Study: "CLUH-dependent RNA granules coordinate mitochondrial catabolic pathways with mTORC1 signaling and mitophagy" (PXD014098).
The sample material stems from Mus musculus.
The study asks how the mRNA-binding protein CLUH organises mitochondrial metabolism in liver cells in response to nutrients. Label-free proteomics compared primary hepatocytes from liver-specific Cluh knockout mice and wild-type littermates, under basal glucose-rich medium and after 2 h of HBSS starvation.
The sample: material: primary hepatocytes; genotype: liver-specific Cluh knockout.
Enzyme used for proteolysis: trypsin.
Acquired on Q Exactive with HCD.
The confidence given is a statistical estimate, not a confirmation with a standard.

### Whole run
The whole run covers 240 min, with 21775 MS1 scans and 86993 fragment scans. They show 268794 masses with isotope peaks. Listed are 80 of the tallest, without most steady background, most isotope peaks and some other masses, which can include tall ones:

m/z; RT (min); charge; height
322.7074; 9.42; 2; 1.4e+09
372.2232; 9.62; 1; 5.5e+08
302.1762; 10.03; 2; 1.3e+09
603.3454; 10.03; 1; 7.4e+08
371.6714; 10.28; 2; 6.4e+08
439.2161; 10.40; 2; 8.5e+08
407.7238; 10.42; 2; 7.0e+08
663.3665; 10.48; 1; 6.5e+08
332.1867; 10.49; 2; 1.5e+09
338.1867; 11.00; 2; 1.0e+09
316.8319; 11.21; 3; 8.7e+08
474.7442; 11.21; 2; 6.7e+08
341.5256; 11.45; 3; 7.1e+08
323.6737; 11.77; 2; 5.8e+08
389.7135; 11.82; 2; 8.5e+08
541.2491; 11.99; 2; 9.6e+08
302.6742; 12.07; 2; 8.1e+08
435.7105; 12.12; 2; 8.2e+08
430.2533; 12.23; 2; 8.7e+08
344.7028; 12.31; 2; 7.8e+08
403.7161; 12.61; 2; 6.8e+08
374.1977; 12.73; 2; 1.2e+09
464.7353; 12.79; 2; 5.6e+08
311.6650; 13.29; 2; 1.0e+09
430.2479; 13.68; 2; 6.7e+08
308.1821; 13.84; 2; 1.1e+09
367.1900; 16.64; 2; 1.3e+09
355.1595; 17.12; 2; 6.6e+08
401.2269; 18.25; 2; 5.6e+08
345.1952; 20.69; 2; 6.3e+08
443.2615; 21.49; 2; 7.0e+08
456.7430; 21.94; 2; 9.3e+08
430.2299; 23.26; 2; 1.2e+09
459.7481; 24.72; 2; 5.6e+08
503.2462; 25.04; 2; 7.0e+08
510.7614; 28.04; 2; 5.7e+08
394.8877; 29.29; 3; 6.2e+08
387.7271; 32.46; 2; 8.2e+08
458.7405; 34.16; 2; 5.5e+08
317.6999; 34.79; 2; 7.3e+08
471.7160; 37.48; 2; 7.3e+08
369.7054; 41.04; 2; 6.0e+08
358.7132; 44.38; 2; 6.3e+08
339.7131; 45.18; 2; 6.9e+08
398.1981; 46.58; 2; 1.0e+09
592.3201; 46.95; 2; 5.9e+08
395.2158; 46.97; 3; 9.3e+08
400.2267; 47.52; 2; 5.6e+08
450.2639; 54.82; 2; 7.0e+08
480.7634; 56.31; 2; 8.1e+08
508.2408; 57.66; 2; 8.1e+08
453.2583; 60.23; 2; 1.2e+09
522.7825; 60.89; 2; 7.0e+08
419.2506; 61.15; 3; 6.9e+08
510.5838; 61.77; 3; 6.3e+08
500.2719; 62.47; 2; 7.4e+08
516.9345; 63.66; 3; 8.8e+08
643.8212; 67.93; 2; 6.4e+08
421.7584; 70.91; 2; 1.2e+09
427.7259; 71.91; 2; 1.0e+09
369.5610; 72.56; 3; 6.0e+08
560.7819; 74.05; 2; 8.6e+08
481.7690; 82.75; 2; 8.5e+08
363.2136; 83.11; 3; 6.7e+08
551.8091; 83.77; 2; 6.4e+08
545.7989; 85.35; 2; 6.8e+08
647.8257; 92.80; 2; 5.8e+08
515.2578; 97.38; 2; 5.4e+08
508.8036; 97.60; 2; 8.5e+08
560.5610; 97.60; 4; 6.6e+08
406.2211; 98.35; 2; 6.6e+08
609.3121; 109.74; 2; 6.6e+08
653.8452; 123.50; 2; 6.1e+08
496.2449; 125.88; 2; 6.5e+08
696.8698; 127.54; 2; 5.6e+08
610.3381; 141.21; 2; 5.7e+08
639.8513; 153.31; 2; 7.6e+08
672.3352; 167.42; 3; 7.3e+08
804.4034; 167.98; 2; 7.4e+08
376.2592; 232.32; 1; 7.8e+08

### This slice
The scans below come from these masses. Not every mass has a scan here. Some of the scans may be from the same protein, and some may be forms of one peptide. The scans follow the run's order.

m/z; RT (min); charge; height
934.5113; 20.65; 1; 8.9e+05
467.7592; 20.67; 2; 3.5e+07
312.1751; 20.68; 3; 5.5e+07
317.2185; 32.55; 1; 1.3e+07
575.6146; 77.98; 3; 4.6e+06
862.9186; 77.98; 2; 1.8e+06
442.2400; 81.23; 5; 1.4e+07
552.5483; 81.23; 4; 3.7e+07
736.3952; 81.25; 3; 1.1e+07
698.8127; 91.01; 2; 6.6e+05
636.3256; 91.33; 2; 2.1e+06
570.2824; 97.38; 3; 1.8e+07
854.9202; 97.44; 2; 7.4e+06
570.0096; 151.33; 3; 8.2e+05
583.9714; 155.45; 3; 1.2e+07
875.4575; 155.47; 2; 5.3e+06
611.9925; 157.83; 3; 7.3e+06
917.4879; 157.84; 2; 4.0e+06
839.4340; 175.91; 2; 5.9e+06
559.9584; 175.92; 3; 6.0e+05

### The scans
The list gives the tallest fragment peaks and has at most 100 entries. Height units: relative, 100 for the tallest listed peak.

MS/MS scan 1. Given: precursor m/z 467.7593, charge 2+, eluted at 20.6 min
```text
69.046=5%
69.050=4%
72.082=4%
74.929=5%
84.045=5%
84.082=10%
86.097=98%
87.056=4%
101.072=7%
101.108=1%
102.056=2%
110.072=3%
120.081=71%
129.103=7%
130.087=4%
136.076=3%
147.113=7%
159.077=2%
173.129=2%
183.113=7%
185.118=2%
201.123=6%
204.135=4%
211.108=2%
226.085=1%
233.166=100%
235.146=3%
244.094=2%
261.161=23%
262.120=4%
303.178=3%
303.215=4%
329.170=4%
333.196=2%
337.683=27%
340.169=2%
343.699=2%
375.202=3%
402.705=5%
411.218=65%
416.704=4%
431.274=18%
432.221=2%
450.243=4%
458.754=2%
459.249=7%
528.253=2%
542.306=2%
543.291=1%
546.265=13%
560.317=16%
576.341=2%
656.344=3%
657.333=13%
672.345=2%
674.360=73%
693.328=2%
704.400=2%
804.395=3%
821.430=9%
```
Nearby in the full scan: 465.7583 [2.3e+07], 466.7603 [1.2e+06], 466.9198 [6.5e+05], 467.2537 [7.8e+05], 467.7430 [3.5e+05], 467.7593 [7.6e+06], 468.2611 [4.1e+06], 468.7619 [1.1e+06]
Rank 1: LFNEQRK - 99%
Source protein: Hypoxia up-regulated protein 1 (Hyou1, Q9JKR6)
Fragment assignments: a2 at 233.17, immonium L/I at 86.10, y5 at 674.36, immonium F at 120.08, y6++ at 411.22, y5++ at 337.68, b2 at 261.16, y3 at 431.27, y4 at 560.32, y5-NH3 at 657.33, immonium K-NH3 at 84.08, y6 at 821.43, precursor-NH3++ at 459.25, y1-H2O at 129.10, y1 at 147.11, immonium Q at 101.07, immonium E-H2O at 84.05, y6-NH3++ at 402.71, immonium N at 87.06, y1-NH3 at 130.09, internal-FN at 262.12, y5-NH3++ at 329.17, y2 at 303.22, y6-NH3 at 804.40, b3 at 375.20, y5-H2O at 656.34, y4-H2O at 542.31, internal-NEQR at 528.25, internal-NE at 244.09, precursor-H2O++ at 458.75, immonium E at 102.06, y4-NH3 at 543.29, immonium K at 101.11, internal-NE-H2O at 226.09

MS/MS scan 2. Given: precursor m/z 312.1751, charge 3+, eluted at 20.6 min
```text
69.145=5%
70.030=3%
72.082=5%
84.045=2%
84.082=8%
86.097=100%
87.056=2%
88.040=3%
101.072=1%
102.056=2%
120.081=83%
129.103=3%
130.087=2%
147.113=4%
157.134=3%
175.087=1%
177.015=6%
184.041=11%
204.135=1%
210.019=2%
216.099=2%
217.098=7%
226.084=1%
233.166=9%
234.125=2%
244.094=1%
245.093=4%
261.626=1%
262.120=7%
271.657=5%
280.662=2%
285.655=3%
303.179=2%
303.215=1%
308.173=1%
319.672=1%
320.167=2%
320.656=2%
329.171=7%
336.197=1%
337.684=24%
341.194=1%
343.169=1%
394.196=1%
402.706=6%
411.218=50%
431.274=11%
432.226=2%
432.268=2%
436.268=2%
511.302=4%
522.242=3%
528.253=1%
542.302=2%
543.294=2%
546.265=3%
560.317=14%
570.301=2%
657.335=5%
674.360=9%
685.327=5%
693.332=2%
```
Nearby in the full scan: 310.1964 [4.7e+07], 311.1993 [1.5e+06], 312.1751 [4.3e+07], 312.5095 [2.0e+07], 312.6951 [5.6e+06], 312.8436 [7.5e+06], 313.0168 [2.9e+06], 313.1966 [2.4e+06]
Same neutral mass as scan 1, at another charge and at about the same time. The peaks in common include scan 1's y1, y2, y3, y4, y5, y5++ and y6++.
Rank 1: LFNEQRK - 99%
Source protein: Hypoxia up-regulated protein 1 (Hyou1, Q9JKR6)
Fragment assignments: immonium L/I at 86.10, immonium F at 120.08, y6++ at 411.22, y5++ at 337.68, y4 at 560.32, y3 at 431.27, y5 at 674.36, a2 at 233.17, immonium K-NH3 at 84.08, internal-FN at 262.12, y5-NH3++ at 329.17, y6-NH3++ at 402.71, y4-H2O++ at 271.66, y5-NH3 at 657.34, y1 at 147.11, y1-H2O at 129.10, y1-NH3 at 130.09, y4++ at 280.66, y4-NH3 at 543.29, immonium N at 87.06, y4-H2O at 542.30, internal-NE-CO at 216.10, internal-FN-CO at 234.13, immonium E-H2O at 84.05, immonium E at 102.06, y2 at 303.22, internal-NE-H2O at 226.08, immonium Q at 101.07, internal-NE at 244.09, internal-NEQR at 528.25

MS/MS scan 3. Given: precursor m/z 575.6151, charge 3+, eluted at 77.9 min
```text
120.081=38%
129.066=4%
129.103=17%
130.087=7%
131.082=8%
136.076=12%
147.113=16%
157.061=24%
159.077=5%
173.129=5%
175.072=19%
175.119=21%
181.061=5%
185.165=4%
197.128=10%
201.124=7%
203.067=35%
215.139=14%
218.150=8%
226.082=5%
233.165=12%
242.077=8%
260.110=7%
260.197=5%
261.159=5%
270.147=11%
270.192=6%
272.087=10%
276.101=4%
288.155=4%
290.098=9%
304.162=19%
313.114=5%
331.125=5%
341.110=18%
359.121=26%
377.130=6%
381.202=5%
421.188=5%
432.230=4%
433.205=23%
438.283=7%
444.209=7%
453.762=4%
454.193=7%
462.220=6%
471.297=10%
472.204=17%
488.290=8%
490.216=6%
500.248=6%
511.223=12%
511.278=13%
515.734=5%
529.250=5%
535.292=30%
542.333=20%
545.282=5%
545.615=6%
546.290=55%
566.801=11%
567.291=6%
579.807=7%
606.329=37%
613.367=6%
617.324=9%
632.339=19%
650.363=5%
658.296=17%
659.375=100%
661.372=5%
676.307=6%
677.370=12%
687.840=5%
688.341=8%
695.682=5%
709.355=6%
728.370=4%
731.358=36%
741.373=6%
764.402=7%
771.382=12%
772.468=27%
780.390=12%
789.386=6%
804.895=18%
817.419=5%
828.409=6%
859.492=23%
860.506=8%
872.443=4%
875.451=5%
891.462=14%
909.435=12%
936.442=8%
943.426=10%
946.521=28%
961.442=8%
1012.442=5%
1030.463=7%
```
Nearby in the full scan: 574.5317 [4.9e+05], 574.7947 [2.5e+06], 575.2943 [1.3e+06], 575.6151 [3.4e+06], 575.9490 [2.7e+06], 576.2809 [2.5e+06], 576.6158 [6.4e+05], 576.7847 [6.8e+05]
Rank 1: ENERFLGDSAAGM[Oxidation]AIK - 99%
Source protein: Hypoxia up-regulated protein 1 (Hyou1, Q9JKR6)
Fragment assignments: immonium F at 120.08, y6 at 606.33, y5 at 535.29, y6-CH4SO at 542.33, b5-H2O at 658.30, y1-H2O at 129.10, y1 at 147.11, b4-H2O at 511.22, y7 at 677.37, b6-H2O at 771.38, y5-CH4SO at 471.30, b8-H2O at 943.43, b8 at 961.44, y10 at 936.44, y1-NH3 at 130.09, b9-H2O at 1030.46, y8 at 764.40, b6 at 789.39, b5 at 676.31, y7-CH4SO at 613.37, b7-H2O at 828.41, y14++ at 741.37, b9-H2O++ at 515.73, b2-H2O at 226.08, y2 at 260.20, internal-GDSA at 331.13, y10-CH4SO at 872.44, internal-AGM[Oxidation] at 276.10

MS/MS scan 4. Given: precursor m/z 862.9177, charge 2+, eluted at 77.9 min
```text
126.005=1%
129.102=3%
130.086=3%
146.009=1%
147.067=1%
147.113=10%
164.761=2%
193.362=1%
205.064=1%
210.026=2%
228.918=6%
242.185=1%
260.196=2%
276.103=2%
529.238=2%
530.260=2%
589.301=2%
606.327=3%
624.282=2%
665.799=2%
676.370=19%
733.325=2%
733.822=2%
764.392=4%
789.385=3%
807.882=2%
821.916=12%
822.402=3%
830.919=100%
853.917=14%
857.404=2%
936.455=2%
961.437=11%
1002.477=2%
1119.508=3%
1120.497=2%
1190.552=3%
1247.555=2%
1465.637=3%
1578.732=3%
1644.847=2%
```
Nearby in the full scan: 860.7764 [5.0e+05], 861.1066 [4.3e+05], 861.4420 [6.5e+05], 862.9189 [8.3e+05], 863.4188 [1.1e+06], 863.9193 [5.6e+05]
The same neutral mass as scan 3, at another charge and at about the same time. The peaks in common include scan 3's b6, b8, y1, y2, y6, y8 and y10.
Rank 1: ENERFLGDSAAGM[Oxidation]AIK - 99%
Source protein: Hypoxia up-regulated protein 1 (Hyou1, Q9JKR6)
Fragment assignments: precursor-CH4SO++ at 830.92, precursor-H2O++ at 853.92, b8 at 961.44, y1 at 147.11, y8 at 764.39, y1-NH3 at 130.09, b14 at 1465.64, y1-H2O at 129.10, b15 at 1578.73, b10 at 1119.51, b11 at 1190.55, y6 at 606.33, b6 at 789.39, b12++ at 624.28, b14++ iso1 at 733.82, b4 at 529.24, y2 at 260.20, b12 at 1247.56, b14++ at 733.33, internal-AGM[Oxidation] at 276.10, y10 at 936.46, y6-NH3 at 589.30, y2-H2O at 242.19

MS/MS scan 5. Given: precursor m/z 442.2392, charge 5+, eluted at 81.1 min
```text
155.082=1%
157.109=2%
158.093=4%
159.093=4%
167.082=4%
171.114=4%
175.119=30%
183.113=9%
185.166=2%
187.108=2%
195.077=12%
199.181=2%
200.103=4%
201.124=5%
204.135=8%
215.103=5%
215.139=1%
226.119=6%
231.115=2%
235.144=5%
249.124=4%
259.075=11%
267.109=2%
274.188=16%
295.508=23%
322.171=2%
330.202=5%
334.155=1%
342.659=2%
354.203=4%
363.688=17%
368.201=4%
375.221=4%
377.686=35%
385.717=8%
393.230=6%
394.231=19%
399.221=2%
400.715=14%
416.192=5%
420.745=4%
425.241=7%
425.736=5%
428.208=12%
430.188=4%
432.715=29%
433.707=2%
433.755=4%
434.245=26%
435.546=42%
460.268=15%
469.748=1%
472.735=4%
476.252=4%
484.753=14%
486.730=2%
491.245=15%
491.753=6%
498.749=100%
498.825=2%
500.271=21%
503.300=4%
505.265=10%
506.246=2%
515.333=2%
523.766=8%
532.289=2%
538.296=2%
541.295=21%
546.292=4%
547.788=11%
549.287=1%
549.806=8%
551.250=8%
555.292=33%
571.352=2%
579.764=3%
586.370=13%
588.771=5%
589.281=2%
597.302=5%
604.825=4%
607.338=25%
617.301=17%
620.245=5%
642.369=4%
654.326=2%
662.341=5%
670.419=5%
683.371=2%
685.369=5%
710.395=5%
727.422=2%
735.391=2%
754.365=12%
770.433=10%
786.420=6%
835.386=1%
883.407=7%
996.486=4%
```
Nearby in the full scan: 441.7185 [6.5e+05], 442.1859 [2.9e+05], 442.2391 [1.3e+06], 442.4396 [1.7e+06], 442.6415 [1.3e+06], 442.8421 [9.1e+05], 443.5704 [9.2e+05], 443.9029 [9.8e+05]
Rank 1: SRFPEHELIVDPQRQTVR - 99%
Source protein: Hypoxia up-regulated protein 1 (Hyou1, Q9JKR6)
Fragment assignments: b8++ at 498.75, b6++ at 377.69, b9++ at 555.29, y1 at 175.12, y7-NH3++ at 434.25, y7+++ at 295.51, y8++ at 500.27, y9-NH3++ at 541.30, y6++ at 394.23, b5 at 617.30, y2 at 274.19, b6 at 754.37, y6-NH3 at 770.43, internal-TV-H2O at 183.11, y6-NH3++ at 385.72, y9++ at 549.81, internal-IVDP at 425.24, b7 at 883.41, y8-NH3++ at 491.75, internal-PQ at 226.12, internal-PQRQTV at 710.40, internal-VD at 215.10, y5++ at 330.20, b11++ at 662.34, internal-TV at 201.12, y7-H2O++ at 433.76, y5-NH3 at 642.37, b8 at 996.49, y4 at 503.30, b9-H2O++ at 546.29, b10++ at 604.83, y1-NH3 at 158.09, internal-EH at 267.11, y1-H2O at 157.11, internal-VD-CO at 187.11

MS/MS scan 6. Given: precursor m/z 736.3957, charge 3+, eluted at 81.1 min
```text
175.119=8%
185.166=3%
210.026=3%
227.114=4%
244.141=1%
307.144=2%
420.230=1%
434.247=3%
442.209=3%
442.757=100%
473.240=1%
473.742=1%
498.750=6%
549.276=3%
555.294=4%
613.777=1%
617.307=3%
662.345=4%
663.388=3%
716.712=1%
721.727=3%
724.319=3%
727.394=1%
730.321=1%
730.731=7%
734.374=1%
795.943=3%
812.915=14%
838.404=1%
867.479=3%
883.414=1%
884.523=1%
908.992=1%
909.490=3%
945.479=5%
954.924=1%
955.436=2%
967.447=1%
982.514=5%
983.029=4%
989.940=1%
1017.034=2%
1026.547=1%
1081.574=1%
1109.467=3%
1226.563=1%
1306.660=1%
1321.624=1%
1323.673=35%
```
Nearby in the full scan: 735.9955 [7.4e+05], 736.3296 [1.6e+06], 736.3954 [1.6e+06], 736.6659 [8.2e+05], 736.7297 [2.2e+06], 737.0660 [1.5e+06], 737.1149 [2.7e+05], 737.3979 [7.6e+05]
Same neutral mass as scan 5, in a different charge state and at about the same time. The peaks in common include scan 5's b5, b7, b8++, b9++, b11++ and y1.
Rank 1: SRFPEHELIVDPQRQTVR - 90%
Source protein: Hypoxia up-regulated protein 1 (Hyou1, Q9JKR6)
Fragment assignments: y7++ at 442.76, b11 at 1323.67, y1 at 175.12, b8++ at 498.75, b9++ at 555.29, b2-NH3 at 227.11, b11++ at 662.35, y7-NH3 at 867.48, y7-NH3++ at 434.25, b5 at 617.31, b7++ at 442.21, y13++ at 795.94, b17++ at 1017.03, b11-NH3 at 1306.66, b2 at 244.14, b7 at 883.41, y15++ at 908.99, y9-NH3 at 1081.57

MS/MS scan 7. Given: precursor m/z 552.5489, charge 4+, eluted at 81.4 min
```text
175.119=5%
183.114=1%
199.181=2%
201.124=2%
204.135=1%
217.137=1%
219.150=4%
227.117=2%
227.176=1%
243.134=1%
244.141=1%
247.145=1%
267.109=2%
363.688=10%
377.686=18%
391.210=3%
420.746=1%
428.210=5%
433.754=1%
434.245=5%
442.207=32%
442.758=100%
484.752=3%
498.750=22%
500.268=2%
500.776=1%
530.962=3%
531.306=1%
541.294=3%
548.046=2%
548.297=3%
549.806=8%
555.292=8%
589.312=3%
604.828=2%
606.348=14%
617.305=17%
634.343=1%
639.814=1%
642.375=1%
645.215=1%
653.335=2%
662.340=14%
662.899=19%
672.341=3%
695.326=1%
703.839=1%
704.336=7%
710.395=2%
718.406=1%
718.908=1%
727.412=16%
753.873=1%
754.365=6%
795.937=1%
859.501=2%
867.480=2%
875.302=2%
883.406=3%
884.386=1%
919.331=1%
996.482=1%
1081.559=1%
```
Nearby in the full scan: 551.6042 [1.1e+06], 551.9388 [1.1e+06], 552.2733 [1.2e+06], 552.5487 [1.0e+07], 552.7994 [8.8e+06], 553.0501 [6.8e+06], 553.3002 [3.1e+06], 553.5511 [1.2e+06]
Same neutral mass as scan 6, in a different charge state and at about the same time. Recurring here: scan 6's b7, b7++, b8++, b9++, b11++, y1, y7++ and y13++.
Rank 1: SRFPEHELIVDPQRQTVR - 99%
Source protein: Hypoxia up-regulated protein 1 (Hyou1, Q9JKR6)
Fragment assignments: y7++ at 442.76, b7++ at 442.21, b8++ at 498.75, b6++ at 377.69, b5 at 617.31, y12++ at 727.41, b11++ at 662.34, y10++ at 606.35, b9++ at 555.29, y9++ at 549.81, b6 at 754.37, y7-NH3++ at 434.25, y1 at 175.12, a5 at 589.31, y9-NH3++ at 541.29, b3 at 391.21, precursor-NH3++++ at 548.30, b7 at 883.41, y13+++ at 530.96, y8++ at 500.27, b10++ at 604.83, internal-EH at 267.11, b2-NH3 at 227.12, internal-TV at 201.12, internal-LI-CO at 199.18, precursor-H2O++++ at 548.05, y7-NH3 at 867.48, b11-H2O++ at 653.34, internal-PQRQTV at 710.40, b2 at 244.14, internal-LI at 227.18, y12-H2O++ iso1 at 718.91, internal-TV-H2O at 183.11, y12-H2O++ at 718.41, y5-NH3 at 642.38, internal-EL at 243.13, y7-H2O++ at 433.75, y13++ at 795.94

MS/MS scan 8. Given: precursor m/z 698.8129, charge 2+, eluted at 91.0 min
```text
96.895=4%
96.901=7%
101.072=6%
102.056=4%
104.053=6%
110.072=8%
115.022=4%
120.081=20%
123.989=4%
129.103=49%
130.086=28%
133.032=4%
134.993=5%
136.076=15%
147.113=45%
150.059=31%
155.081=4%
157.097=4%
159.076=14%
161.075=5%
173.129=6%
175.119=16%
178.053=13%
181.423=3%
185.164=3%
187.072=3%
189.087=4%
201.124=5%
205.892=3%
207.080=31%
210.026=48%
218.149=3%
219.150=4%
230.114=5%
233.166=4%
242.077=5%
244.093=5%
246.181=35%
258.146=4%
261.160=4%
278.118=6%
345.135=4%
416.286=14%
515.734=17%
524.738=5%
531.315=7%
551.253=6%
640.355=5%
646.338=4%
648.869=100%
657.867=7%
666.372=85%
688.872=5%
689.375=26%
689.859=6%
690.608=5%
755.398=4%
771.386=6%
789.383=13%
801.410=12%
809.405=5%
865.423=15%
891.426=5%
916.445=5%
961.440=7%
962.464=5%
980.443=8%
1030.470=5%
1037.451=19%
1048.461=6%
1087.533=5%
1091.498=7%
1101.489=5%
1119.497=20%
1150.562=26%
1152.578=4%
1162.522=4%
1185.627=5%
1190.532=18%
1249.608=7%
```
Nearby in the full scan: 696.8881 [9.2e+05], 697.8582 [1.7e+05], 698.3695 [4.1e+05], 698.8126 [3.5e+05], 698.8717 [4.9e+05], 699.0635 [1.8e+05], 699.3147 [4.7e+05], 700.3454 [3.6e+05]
Against scan 4, the neutral mass is about 328.21 Da lighter. The peaks in common include that scan's b6, b8, b10 and b11. Moved by the same mass: scan 4's y6 to 278.12 (y3 here).
Rank 1: ENERFLGDSAAGM - 99%
Source protein: Hypoxia up-regulated protein 1 (Hyou1, Q9JKR6)
Fragment assignments: y2 at 207.08, y1 at 150.06, immonium F at 120.08, b10 at 1119.50, b11 at 1190.53, b9-H2O++ at 515.73, b6 at 789.38, b8 at 961.44, b9 at 1048.46, immonium M at 104.05, b6-H2O at 771.39, y3 at 278.12, b10-H2O++ at 551.25, b2 at 244.09, b10-H2O at 1101.49, internal-SAA at 230.11, b9-H2O at 1030.47, b9++ at 524.74, a1 at 102.06, a3 at 345.14

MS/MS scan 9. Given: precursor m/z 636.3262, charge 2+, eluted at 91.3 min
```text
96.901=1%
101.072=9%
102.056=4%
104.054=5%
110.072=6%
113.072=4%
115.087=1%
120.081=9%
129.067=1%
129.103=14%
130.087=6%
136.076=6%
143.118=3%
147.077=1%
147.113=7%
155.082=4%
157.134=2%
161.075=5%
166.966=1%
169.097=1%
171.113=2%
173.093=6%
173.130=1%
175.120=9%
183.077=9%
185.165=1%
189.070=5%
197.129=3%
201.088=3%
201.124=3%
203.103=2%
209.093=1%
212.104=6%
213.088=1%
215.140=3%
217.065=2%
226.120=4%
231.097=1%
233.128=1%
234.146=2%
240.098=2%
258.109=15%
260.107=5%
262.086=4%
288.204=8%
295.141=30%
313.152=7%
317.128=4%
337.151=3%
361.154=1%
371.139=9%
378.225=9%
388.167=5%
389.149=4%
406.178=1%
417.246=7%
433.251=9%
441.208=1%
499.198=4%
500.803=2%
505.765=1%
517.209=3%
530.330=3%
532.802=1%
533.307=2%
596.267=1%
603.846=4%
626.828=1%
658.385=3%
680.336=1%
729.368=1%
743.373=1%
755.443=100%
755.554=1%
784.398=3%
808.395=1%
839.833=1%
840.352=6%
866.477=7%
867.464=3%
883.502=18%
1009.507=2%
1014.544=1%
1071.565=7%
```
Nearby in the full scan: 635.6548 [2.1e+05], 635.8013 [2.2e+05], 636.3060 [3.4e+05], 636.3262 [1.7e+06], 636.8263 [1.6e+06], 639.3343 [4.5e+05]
Rank 1: EAGMQPQLQ[Deamidated]IR - 99%
Source protein: Hypoxia up-regulated protein 1 (Hyou1, Q9JKR6)
Fragment assignments: y6 at 755.44, y7 at 883.50, b3 at 258.11, y1 at 175.12, immonium Q at 101.07, b2-H2O at 183.08, y6++ at 378.23, b4-H2O at 371.14, y2 at 288.20, y9 at 1071.57, y3 at 417.25, y7-NH3 at 866.48, a2 at 173.09, immonium M at 104.05, internal-AGMQ at 388.17, internal-GM-CO at 161.08, internal-MQ at 260.11, internal-GM at 189.07, b4 at 389.15, b5-H2O at 499.20, internal-GMQ at 317.13, internal-QP at 226.12, a1 at 102.06, b2 at 201.09, y5 at 658.39, y4 at 530.33, b5 at 517.21, b3-H2O at 240.10, a4 at 361.15, y8 at 1014.54, internal-AG at 129.07

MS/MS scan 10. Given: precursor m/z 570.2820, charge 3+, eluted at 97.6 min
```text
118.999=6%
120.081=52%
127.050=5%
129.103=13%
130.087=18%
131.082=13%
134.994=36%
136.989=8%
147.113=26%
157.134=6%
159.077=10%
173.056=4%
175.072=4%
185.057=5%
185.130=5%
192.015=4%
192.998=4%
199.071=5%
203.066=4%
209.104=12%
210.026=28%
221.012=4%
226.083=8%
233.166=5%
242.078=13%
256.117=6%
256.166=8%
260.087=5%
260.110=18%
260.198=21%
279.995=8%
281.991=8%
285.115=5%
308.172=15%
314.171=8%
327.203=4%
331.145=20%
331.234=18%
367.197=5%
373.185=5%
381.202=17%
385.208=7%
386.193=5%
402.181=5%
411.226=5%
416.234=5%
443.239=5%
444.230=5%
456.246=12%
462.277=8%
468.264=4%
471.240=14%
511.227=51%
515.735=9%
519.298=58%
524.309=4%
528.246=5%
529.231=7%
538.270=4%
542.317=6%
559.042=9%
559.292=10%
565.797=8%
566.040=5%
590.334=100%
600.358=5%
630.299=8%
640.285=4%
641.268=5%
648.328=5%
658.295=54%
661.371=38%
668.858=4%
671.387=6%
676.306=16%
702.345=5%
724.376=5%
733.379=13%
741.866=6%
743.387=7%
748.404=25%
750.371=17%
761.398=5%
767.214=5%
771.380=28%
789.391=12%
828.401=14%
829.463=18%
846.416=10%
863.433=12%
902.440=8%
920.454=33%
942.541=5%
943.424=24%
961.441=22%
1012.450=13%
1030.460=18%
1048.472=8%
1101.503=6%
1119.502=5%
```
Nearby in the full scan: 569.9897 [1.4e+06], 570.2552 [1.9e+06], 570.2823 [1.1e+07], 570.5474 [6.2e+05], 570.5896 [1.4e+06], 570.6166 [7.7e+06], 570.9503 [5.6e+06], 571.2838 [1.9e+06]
Compared with scan 4, the neutral mass is about 16.00 Da lighter. Shared peaks include that scan's b6, b8, b10, y1 and y2. Moved by the same mass: scan 4's y6 to 590.33, y8 to 748.40, y10 to 920.45.
Rank 1: ENERFLGDSAAGMAIK - 99%
Source protein: Hypoxia up-regulated protein 1 (Hyou1, Q9JKR6)
Fragment assignments: y6 at 590.33, y5 at 519.30, b5-H2O at 658.30, immonium F at 120.08, b4-H2O at 511.23, y7 at 661.37, y10 at 920.45, b6-H2O at 771.38, y1 at 147.11, y8 at 748.40, b8-H2O at 943.42, b8 at 961.44, y2 at 260.20, internal-AAGM at 331.15, b9-H2O at 1030.46, y3 at 331.23, y1-NH3 at 130.09, b5 at 676.31, b7-H2O at 828.40, internal-SA-CO at 131.08, internal-GDS-H2O at 242.08, y14++ at 733.38, y1-H2O at 129.10, y9 at 863.43, b6 at 789.39, internal-SA at 159.08, b7 at 846.42, b9-H2O++ at 515.74, b9 at 1048.47, y10-H2O at 902.44, b2-H2O at 226.08, y4 at 462.28, b10-H2O at 1101.50, internal-AI-CO at 157.13, b4-H2O++ at 256.12, y14-H2O++ at 724.38, a6 at 761.40, internal-DS-H2O at 185.06, internal-AI at 185.13, internal-GDS at 260.09, b6-H2O++ at 386.19, b10 at 1119.50, internal-GD at 173.06, internal-DS-CO at 175.07, internal-DS at 203.07, y13++ at 668.86

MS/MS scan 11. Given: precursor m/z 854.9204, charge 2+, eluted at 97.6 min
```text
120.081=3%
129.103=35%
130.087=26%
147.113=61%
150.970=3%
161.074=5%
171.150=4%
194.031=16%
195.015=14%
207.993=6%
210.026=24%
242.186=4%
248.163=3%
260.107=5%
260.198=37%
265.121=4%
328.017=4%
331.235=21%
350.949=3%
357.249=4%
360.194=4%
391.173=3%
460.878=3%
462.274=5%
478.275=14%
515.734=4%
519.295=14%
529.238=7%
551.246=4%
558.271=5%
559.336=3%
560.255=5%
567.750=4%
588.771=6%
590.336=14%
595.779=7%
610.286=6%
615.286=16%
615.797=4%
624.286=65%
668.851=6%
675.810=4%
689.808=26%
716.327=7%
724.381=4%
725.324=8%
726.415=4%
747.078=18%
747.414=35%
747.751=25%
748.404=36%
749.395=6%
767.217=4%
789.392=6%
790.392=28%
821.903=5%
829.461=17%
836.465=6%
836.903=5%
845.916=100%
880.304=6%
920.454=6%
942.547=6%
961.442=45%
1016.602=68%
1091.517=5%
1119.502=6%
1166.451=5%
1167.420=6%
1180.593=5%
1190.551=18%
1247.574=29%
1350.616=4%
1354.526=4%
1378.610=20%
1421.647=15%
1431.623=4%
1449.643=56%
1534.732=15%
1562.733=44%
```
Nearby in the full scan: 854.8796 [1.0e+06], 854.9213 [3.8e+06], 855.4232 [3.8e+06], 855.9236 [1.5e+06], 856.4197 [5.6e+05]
The same neutral mass as scan 10, in a different charge state and at about the same time. The peaks in common include that scan's y2, y3, y4, y5, y6, y8, y10 and y13++.
Rank 1: ENERFLGDSAAGMAIK - 99%
Source protein: Hypoxia up-regulated protein 1 (Hyou1, Q9JKR6)
Fragment assignments: precursor-H2O++ at 845.92, b12++ at 624.29, y1 at 147.11, b14 at 1449.64, b8 at 961.44, b15 at 1562.73, y2 at 260.20, y8 at 748.40, y1-H2O at 129.10, b12 at 1247.57, y15++ at 790.39, b13++ at 689.81, y1-NH3 at 130.09, y3 at 331.24, b13 at 1378.61, b11 at 1190.55, b12-H2O++ at 615.29, a15 at 1534.73, a14 at 1421.65, y5 at 519.30, y6 at 590.34, b14++ at 725.32, b4 at 529.24, b14-H2O++ at 716.33, b11++ at 595.78, y13++ at 668.85, b6 at 789.39, b10 at 1119.50, y10 at 920.45, b10++ at 560.26, y4 at 462.27, a10 at 1091.52, y12 at 1180.59, internal-AGM at 260.11, b14-H2O at 1431.62, y14-H2O++ at 724.38, b10-H2O++ at 551.25, a13 at 1350.62, y2-H2O at 242.19, b9-H2O++ at 515.73, immonium F at 120.08

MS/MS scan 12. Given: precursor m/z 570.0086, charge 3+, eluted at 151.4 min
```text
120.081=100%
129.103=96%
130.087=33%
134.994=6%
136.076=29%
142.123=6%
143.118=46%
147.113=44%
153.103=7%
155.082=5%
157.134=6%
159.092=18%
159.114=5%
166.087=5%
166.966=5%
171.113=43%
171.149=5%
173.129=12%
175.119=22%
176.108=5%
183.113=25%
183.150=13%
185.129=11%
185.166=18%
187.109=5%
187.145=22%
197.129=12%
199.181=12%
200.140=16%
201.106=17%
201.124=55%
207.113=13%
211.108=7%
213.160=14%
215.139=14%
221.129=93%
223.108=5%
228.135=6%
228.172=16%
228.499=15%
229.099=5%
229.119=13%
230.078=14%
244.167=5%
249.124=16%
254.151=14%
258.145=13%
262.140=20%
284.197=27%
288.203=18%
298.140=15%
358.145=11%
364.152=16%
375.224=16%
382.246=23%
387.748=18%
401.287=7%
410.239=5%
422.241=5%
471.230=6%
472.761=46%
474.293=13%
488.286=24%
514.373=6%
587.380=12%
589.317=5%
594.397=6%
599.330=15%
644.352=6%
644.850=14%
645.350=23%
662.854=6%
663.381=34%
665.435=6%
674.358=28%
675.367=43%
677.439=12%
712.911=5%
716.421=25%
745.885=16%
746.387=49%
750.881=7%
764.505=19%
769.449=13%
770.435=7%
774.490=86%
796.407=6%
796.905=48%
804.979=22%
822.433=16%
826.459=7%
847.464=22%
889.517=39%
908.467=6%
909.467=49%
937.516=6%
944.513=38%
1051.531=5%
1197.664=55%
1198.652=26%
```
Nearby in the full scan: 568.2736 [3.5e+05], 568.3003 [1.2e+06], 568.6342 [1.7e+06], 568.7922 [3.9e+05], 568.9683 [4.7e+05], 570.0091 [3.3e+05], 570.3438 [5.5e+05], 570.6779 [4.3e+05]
Rank 1: VAIVKPGVPMEIVLN[Deamidated]K - 99%
Source protein: Hypoxia up-regulated protein 1 (Hyou1, Q9JKR6)
Fragment assignments: y1-H2O at 129.10, y11 at 1197.66, a2 at 143.12, y8++ at 472.76, y1 at 147.11, b2 at 171.11, y8 at 944.51, y12++ at 663.38, y1-NH3 at 130.09, b3 at 284.20, y6 at 716.42, b10-NH3++ at 488.29, internal-VKPG at 382.25, y7 at 847.46, y15++ at 804.98, y2 at 262.14, b8 at 764.51, y3 at 375.22, y11++ at 599.33, internal-PGV at 254.15, y4 at 474.29, y14++ at 769.45, y5 at 587.38, internal-PME at 358.15, b2-H2O at 153.10, internal-PMEI at 471.23, b7 at 665.44, y13++ at 712.91

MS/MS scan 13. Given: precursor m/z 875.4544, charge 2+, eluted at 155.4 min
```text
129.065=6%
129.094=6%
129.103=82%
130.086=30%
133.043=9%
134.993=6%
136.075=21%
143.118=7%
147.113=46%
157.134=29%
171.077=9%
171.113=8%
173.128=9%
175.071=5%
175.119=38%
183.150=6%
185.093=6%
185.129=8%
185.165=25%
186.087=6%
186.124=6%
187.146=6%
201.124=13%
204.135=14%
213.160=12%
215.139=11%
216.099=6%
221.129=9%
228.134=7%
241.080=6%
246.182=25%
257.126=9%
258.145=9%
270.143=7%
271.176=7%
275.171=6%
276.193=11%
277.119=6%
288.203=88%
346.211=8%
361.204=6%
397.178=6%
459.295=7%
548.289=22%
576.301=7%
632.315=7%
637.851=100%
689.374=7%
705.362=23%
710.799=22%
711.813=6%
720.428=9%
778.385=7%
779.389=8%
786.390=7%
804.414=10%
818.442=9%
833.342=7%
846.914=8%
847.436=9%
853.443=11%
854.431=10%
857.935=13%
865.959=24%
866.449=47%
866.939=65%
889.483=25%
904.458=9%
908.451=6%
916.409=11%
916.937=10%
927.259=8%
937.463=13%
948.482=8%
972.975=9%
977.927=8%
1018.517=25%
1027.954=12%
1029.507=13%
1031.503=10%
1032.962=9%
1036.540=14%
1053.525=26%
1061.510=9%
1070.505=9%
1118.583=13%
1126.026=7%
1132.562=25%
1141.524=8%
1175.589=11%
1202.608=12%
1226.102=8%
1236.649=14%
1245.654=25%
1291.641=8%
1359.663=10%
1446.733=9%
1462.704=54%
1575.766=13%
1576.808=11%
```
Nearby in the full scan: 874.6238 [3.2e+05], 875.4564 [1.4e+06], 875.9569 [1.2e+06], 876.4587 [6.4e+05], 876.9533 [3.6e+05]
Rank 1: GVGFDRTLGGLEMELR - 90%
Source protein: Hypoxia up-regulated protein 1 (Hyou1, Q9JKR6)
Fragment assignments: y11++ at 637.85, y2 at 288.20, a2 at 129.10, precursor-NH3++ at 866.94, b14 at 1462.70, precursor-H2O++ at 866.45, y1 at 175.12, y4 at 548.29, b15 at 1575.77, y10 at 1118.58, b12 at 1202.61, y7 at 847.44, y8 at 904.46, b15-H2O++ at 779.39, y2-NH3 at 271.18, b6 at 632.32, internal-LGG at 228.13, a3 at 186.12

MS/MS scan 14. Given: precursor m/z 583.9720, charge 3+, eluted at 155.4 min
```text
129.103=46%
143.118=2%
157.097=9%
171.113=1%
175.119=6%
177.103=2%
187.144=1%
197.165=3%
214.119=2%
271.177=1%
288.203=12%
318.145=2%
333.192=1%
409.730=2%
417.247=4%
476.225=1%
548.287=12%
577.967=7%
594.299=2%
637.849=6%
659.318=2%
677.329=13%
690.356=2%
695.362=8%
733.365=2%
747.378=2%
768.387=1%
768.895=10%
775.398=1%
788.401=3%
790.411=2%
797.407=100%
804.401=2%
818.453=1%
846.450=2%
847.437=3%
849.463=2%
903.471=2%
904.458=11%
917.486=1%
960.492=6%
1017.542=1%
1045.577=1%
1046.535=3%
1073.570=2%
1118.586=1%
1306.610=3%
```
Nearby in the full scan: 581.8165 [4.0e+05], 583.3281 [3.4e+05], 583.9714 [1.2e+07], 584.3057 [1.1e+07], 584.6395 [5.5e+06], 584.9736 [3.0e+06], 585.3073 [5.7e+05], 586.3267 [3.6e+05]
The same neutral mass as scan 13, in a different charge state and at about the same time. The peaks in common include that scan's y1, y2, y4, y7, y8, y10 and y11++.
Rank 1: GVGFDRTLGGLEMELR - 99%
Source protein: Hypoxia up-regulated protein 1 (Hyou1, Q9JKR6)
Fragment assignments: y14++ at 797.41, a2 at 129.10, y5 at 677.33, y4 at 548.29, y2 at 288.20, y8 at 904.46, y13++ at 768.90, b2 at 157.10, y12++ at 695.36, precursor-H2O+++ at 577.97, y11++ at 637.85, b10 at 960.49, y1 at 175.12, y3 at 417.25, y7 at 847.44, b15++ at 788.40, b3 at 214.12, y5-H2O at 659.32, y6 at 790.41, b8 at 846.45, internal-LG-CO at 143.12, b11 at 1073.57, b9 at 903.47, b7 at 733.37, y10 at 1118.59, internal-GFDR at 476.23, a8 at 818.45, y2-NH3 at 271.18, y9 at 1017.54, internal-LG at 171.11, a11 at 1045.58

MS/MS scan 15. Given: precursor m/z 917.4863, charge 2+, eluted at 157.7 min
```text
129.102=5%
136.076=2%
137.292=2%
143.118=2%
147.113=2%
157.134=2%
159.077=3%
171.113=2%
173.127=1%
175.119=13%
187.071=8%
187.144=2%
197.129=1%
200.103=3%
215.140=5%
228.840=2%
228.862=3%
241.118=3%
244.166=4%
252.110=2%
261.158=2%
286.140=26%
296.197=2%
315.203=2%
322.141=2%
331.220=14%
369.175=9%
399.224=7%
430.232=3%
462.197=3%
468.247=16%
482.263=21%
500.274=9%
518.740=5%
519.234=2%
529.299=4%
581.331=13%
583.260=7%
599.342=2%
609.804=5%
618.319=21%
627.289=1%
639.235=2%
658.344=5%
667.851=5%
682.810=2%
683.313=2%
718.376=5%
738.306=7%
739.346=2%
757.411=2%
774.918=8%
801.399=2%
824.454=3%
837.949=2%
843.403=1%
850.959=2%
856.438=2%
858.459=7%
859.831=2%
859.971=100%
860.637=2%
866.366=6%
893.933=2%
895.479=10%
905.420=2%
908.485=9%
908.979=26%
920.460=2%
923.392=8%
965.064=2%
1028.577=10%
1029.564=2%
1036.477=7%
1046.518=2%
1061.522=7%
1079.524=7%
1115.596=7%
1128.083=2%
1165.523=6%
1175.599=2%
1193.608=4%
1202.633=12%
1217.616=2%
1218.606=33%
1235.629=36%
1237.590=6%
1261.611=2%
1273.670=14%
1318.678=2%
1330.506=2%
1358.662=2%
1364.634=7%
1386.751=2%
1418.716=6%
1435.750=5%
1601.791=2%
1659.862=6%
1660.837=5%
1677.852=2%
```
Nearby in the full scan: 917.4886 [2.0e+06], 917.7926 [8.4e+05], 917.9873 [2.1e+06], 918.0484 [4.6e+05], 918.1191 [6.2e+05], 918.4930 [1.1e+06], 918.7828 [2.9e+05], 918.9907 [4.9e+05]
Rank 1: DAVITVPAFFNQAERR - 99%
Source protein: Hypoxia up-regulated protein 1 (Hyou1, Q9JKR6)
Fragment assignments: y15++ at 859.97, y10 at 1235.63, y10-NH3 at 1218.61, precursor-NH3++ at 908.98, b3 at 286.14, b5-H2O at 482.26, y10++ at 618.32, y2 at 331.22, b6-H2O at 581.33, y1 at 175.12, precursor-H2O++ at 908.49, b5 at 500.27, b2 at 187.07, y13++ at 774.92, b4 at 399.22, y12-NH3 at 1418.72, b15 at 1659.86, y12 at 1435.75, y11++ at 667.85, y12++ at 718.38, y10-NH3++ at 609.80, internal-IT at 215.14, a2 at 159.08, y14++ at 824.45, internal-QA at 200.10, internal-AV at 171.11, y10-H2O at 1217.62, internal-AV-CO at 143.12, b6 at 599.34, internal-IT-CO at 187.14, y15-H2O++ at 850.96, internal-VP at 197.13

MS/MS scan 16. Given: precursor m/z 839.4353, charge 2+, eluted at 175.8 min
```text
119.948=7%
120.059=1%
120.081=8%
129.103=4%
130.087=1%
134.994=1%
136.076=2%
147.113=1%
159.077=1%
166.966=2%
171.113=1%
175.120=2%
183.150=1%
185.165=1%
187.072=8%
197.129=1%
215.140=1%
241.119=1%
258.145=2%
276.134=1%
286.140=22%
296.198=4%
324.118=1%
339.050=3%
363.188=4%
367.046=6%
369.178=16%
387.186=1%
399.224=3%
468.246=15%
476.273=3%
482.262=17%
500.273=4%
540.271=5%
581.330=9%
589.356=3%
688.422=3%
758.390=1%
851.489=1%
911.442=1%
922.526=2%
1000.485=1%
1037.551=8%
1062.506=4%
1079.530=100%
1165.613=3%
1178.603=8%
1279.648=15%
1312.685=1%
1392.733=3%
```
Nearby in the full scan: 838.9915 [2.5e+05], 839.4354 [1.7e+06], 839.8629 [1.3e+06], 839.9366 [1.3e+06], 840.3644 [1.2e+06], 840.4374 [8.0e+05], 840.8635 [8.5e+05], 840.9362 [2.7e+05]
Against scan 15, this peptide measures about 156.10 Da lighter. Shared peaks include scan 15's b2, b3, b4, b5 and y1. Moved by the same mass, divided by the ion's charge: scan 15's y10 to 1079.53 (y9 here), y10++ to 540.27 (y9++ here), y12 to 1279.65 (y11 here).
Rank 1: DAVITVPAFFNQAER - 99%
Source protein: Hypoxia up-regulated protein 1 (Hyou1, Q9JKR6)
Fragment assignments: y9 at 1079.53, b3 at 286.14, b5-H2O at 482.26, y11 at 1279.65, b6-H2O at 581.33, immonium F at 120.08, b2 at 187.07, y10 at 1178.60, y9++ at 540.27, b5 at 500.27, y9-NH3 at 1062.51, b4 at 399.22, y12 at 1392.73, a3 at 258.15, y1 at 175.12, internal-VP at 197.13, y7 at 911.44, a2 at 159.08, internal-IT at 215.14, internal-AV at 171.11

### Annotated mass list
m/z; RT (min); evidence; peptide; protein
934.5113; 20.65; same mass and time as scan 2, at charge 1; LFNEQRK; Hyou1
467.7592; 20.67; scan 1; LFNEQRK; Hyou1
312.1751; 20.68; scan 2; LFNEQRK; Hyou1
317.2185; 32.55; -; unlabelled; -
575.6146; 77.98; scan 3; ENERFLGDSAAGM[Oxidation]AIK; Hyou1
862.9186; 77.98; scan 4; ENERFLGDSAAGM[Oxidation]AIK; Hyou1
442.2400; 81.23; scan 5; SRFPEHELIVDPQRQTVR; Hyou1
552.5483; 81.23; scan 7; SRFPEHELIVDPQRQTVR; Hyou1
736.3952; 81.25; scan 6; SRFPEHELIVDPQRQTVR; Hyou1
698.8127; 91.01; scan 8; ENERFLGDSAAGM; Hyou1
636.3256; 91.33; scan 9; EAGMQPQLQ[Deamidated]IR; Hyou1
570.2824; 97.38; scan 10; ENERFLGDSAAGMAIK; Hyou1
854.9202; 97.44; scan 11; ENERFLGDSAAGMAIK; Hyou1
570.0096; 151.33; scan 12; VAIVKPGVPMEIVLN[Deamidated]K; Hyou1
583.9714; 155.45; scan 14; GVGFDRTLGGLEMELR; Hyou1
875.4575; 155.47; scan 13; GVGFDRTLGGLEMELR; Hyou1
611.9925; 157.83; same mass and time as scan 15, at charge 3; DAVITVPAFFNQAERR; Hyou1
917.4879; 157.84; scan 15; DAVITVPAFFNQAERR; Hyou1
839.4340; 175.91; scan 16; DAVITVPAFFNQAER; Hyou1
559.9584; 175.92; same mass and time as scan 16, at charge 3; DAVITVPAFFNQAER; Hyou1

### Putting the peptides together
- Scans 1, 2, 3, 4, 5, 6, 7, 8, 9, 10, 11, 12, 13, 14, 15 and 16: 9 peptides of Hypoxia up-regulated protein 1 (Hyou1, Q9JKR6). These scans cover residues 47-62, 76-91, 118-135, 171-186, 252-278 and 286-292 of its 999 residues.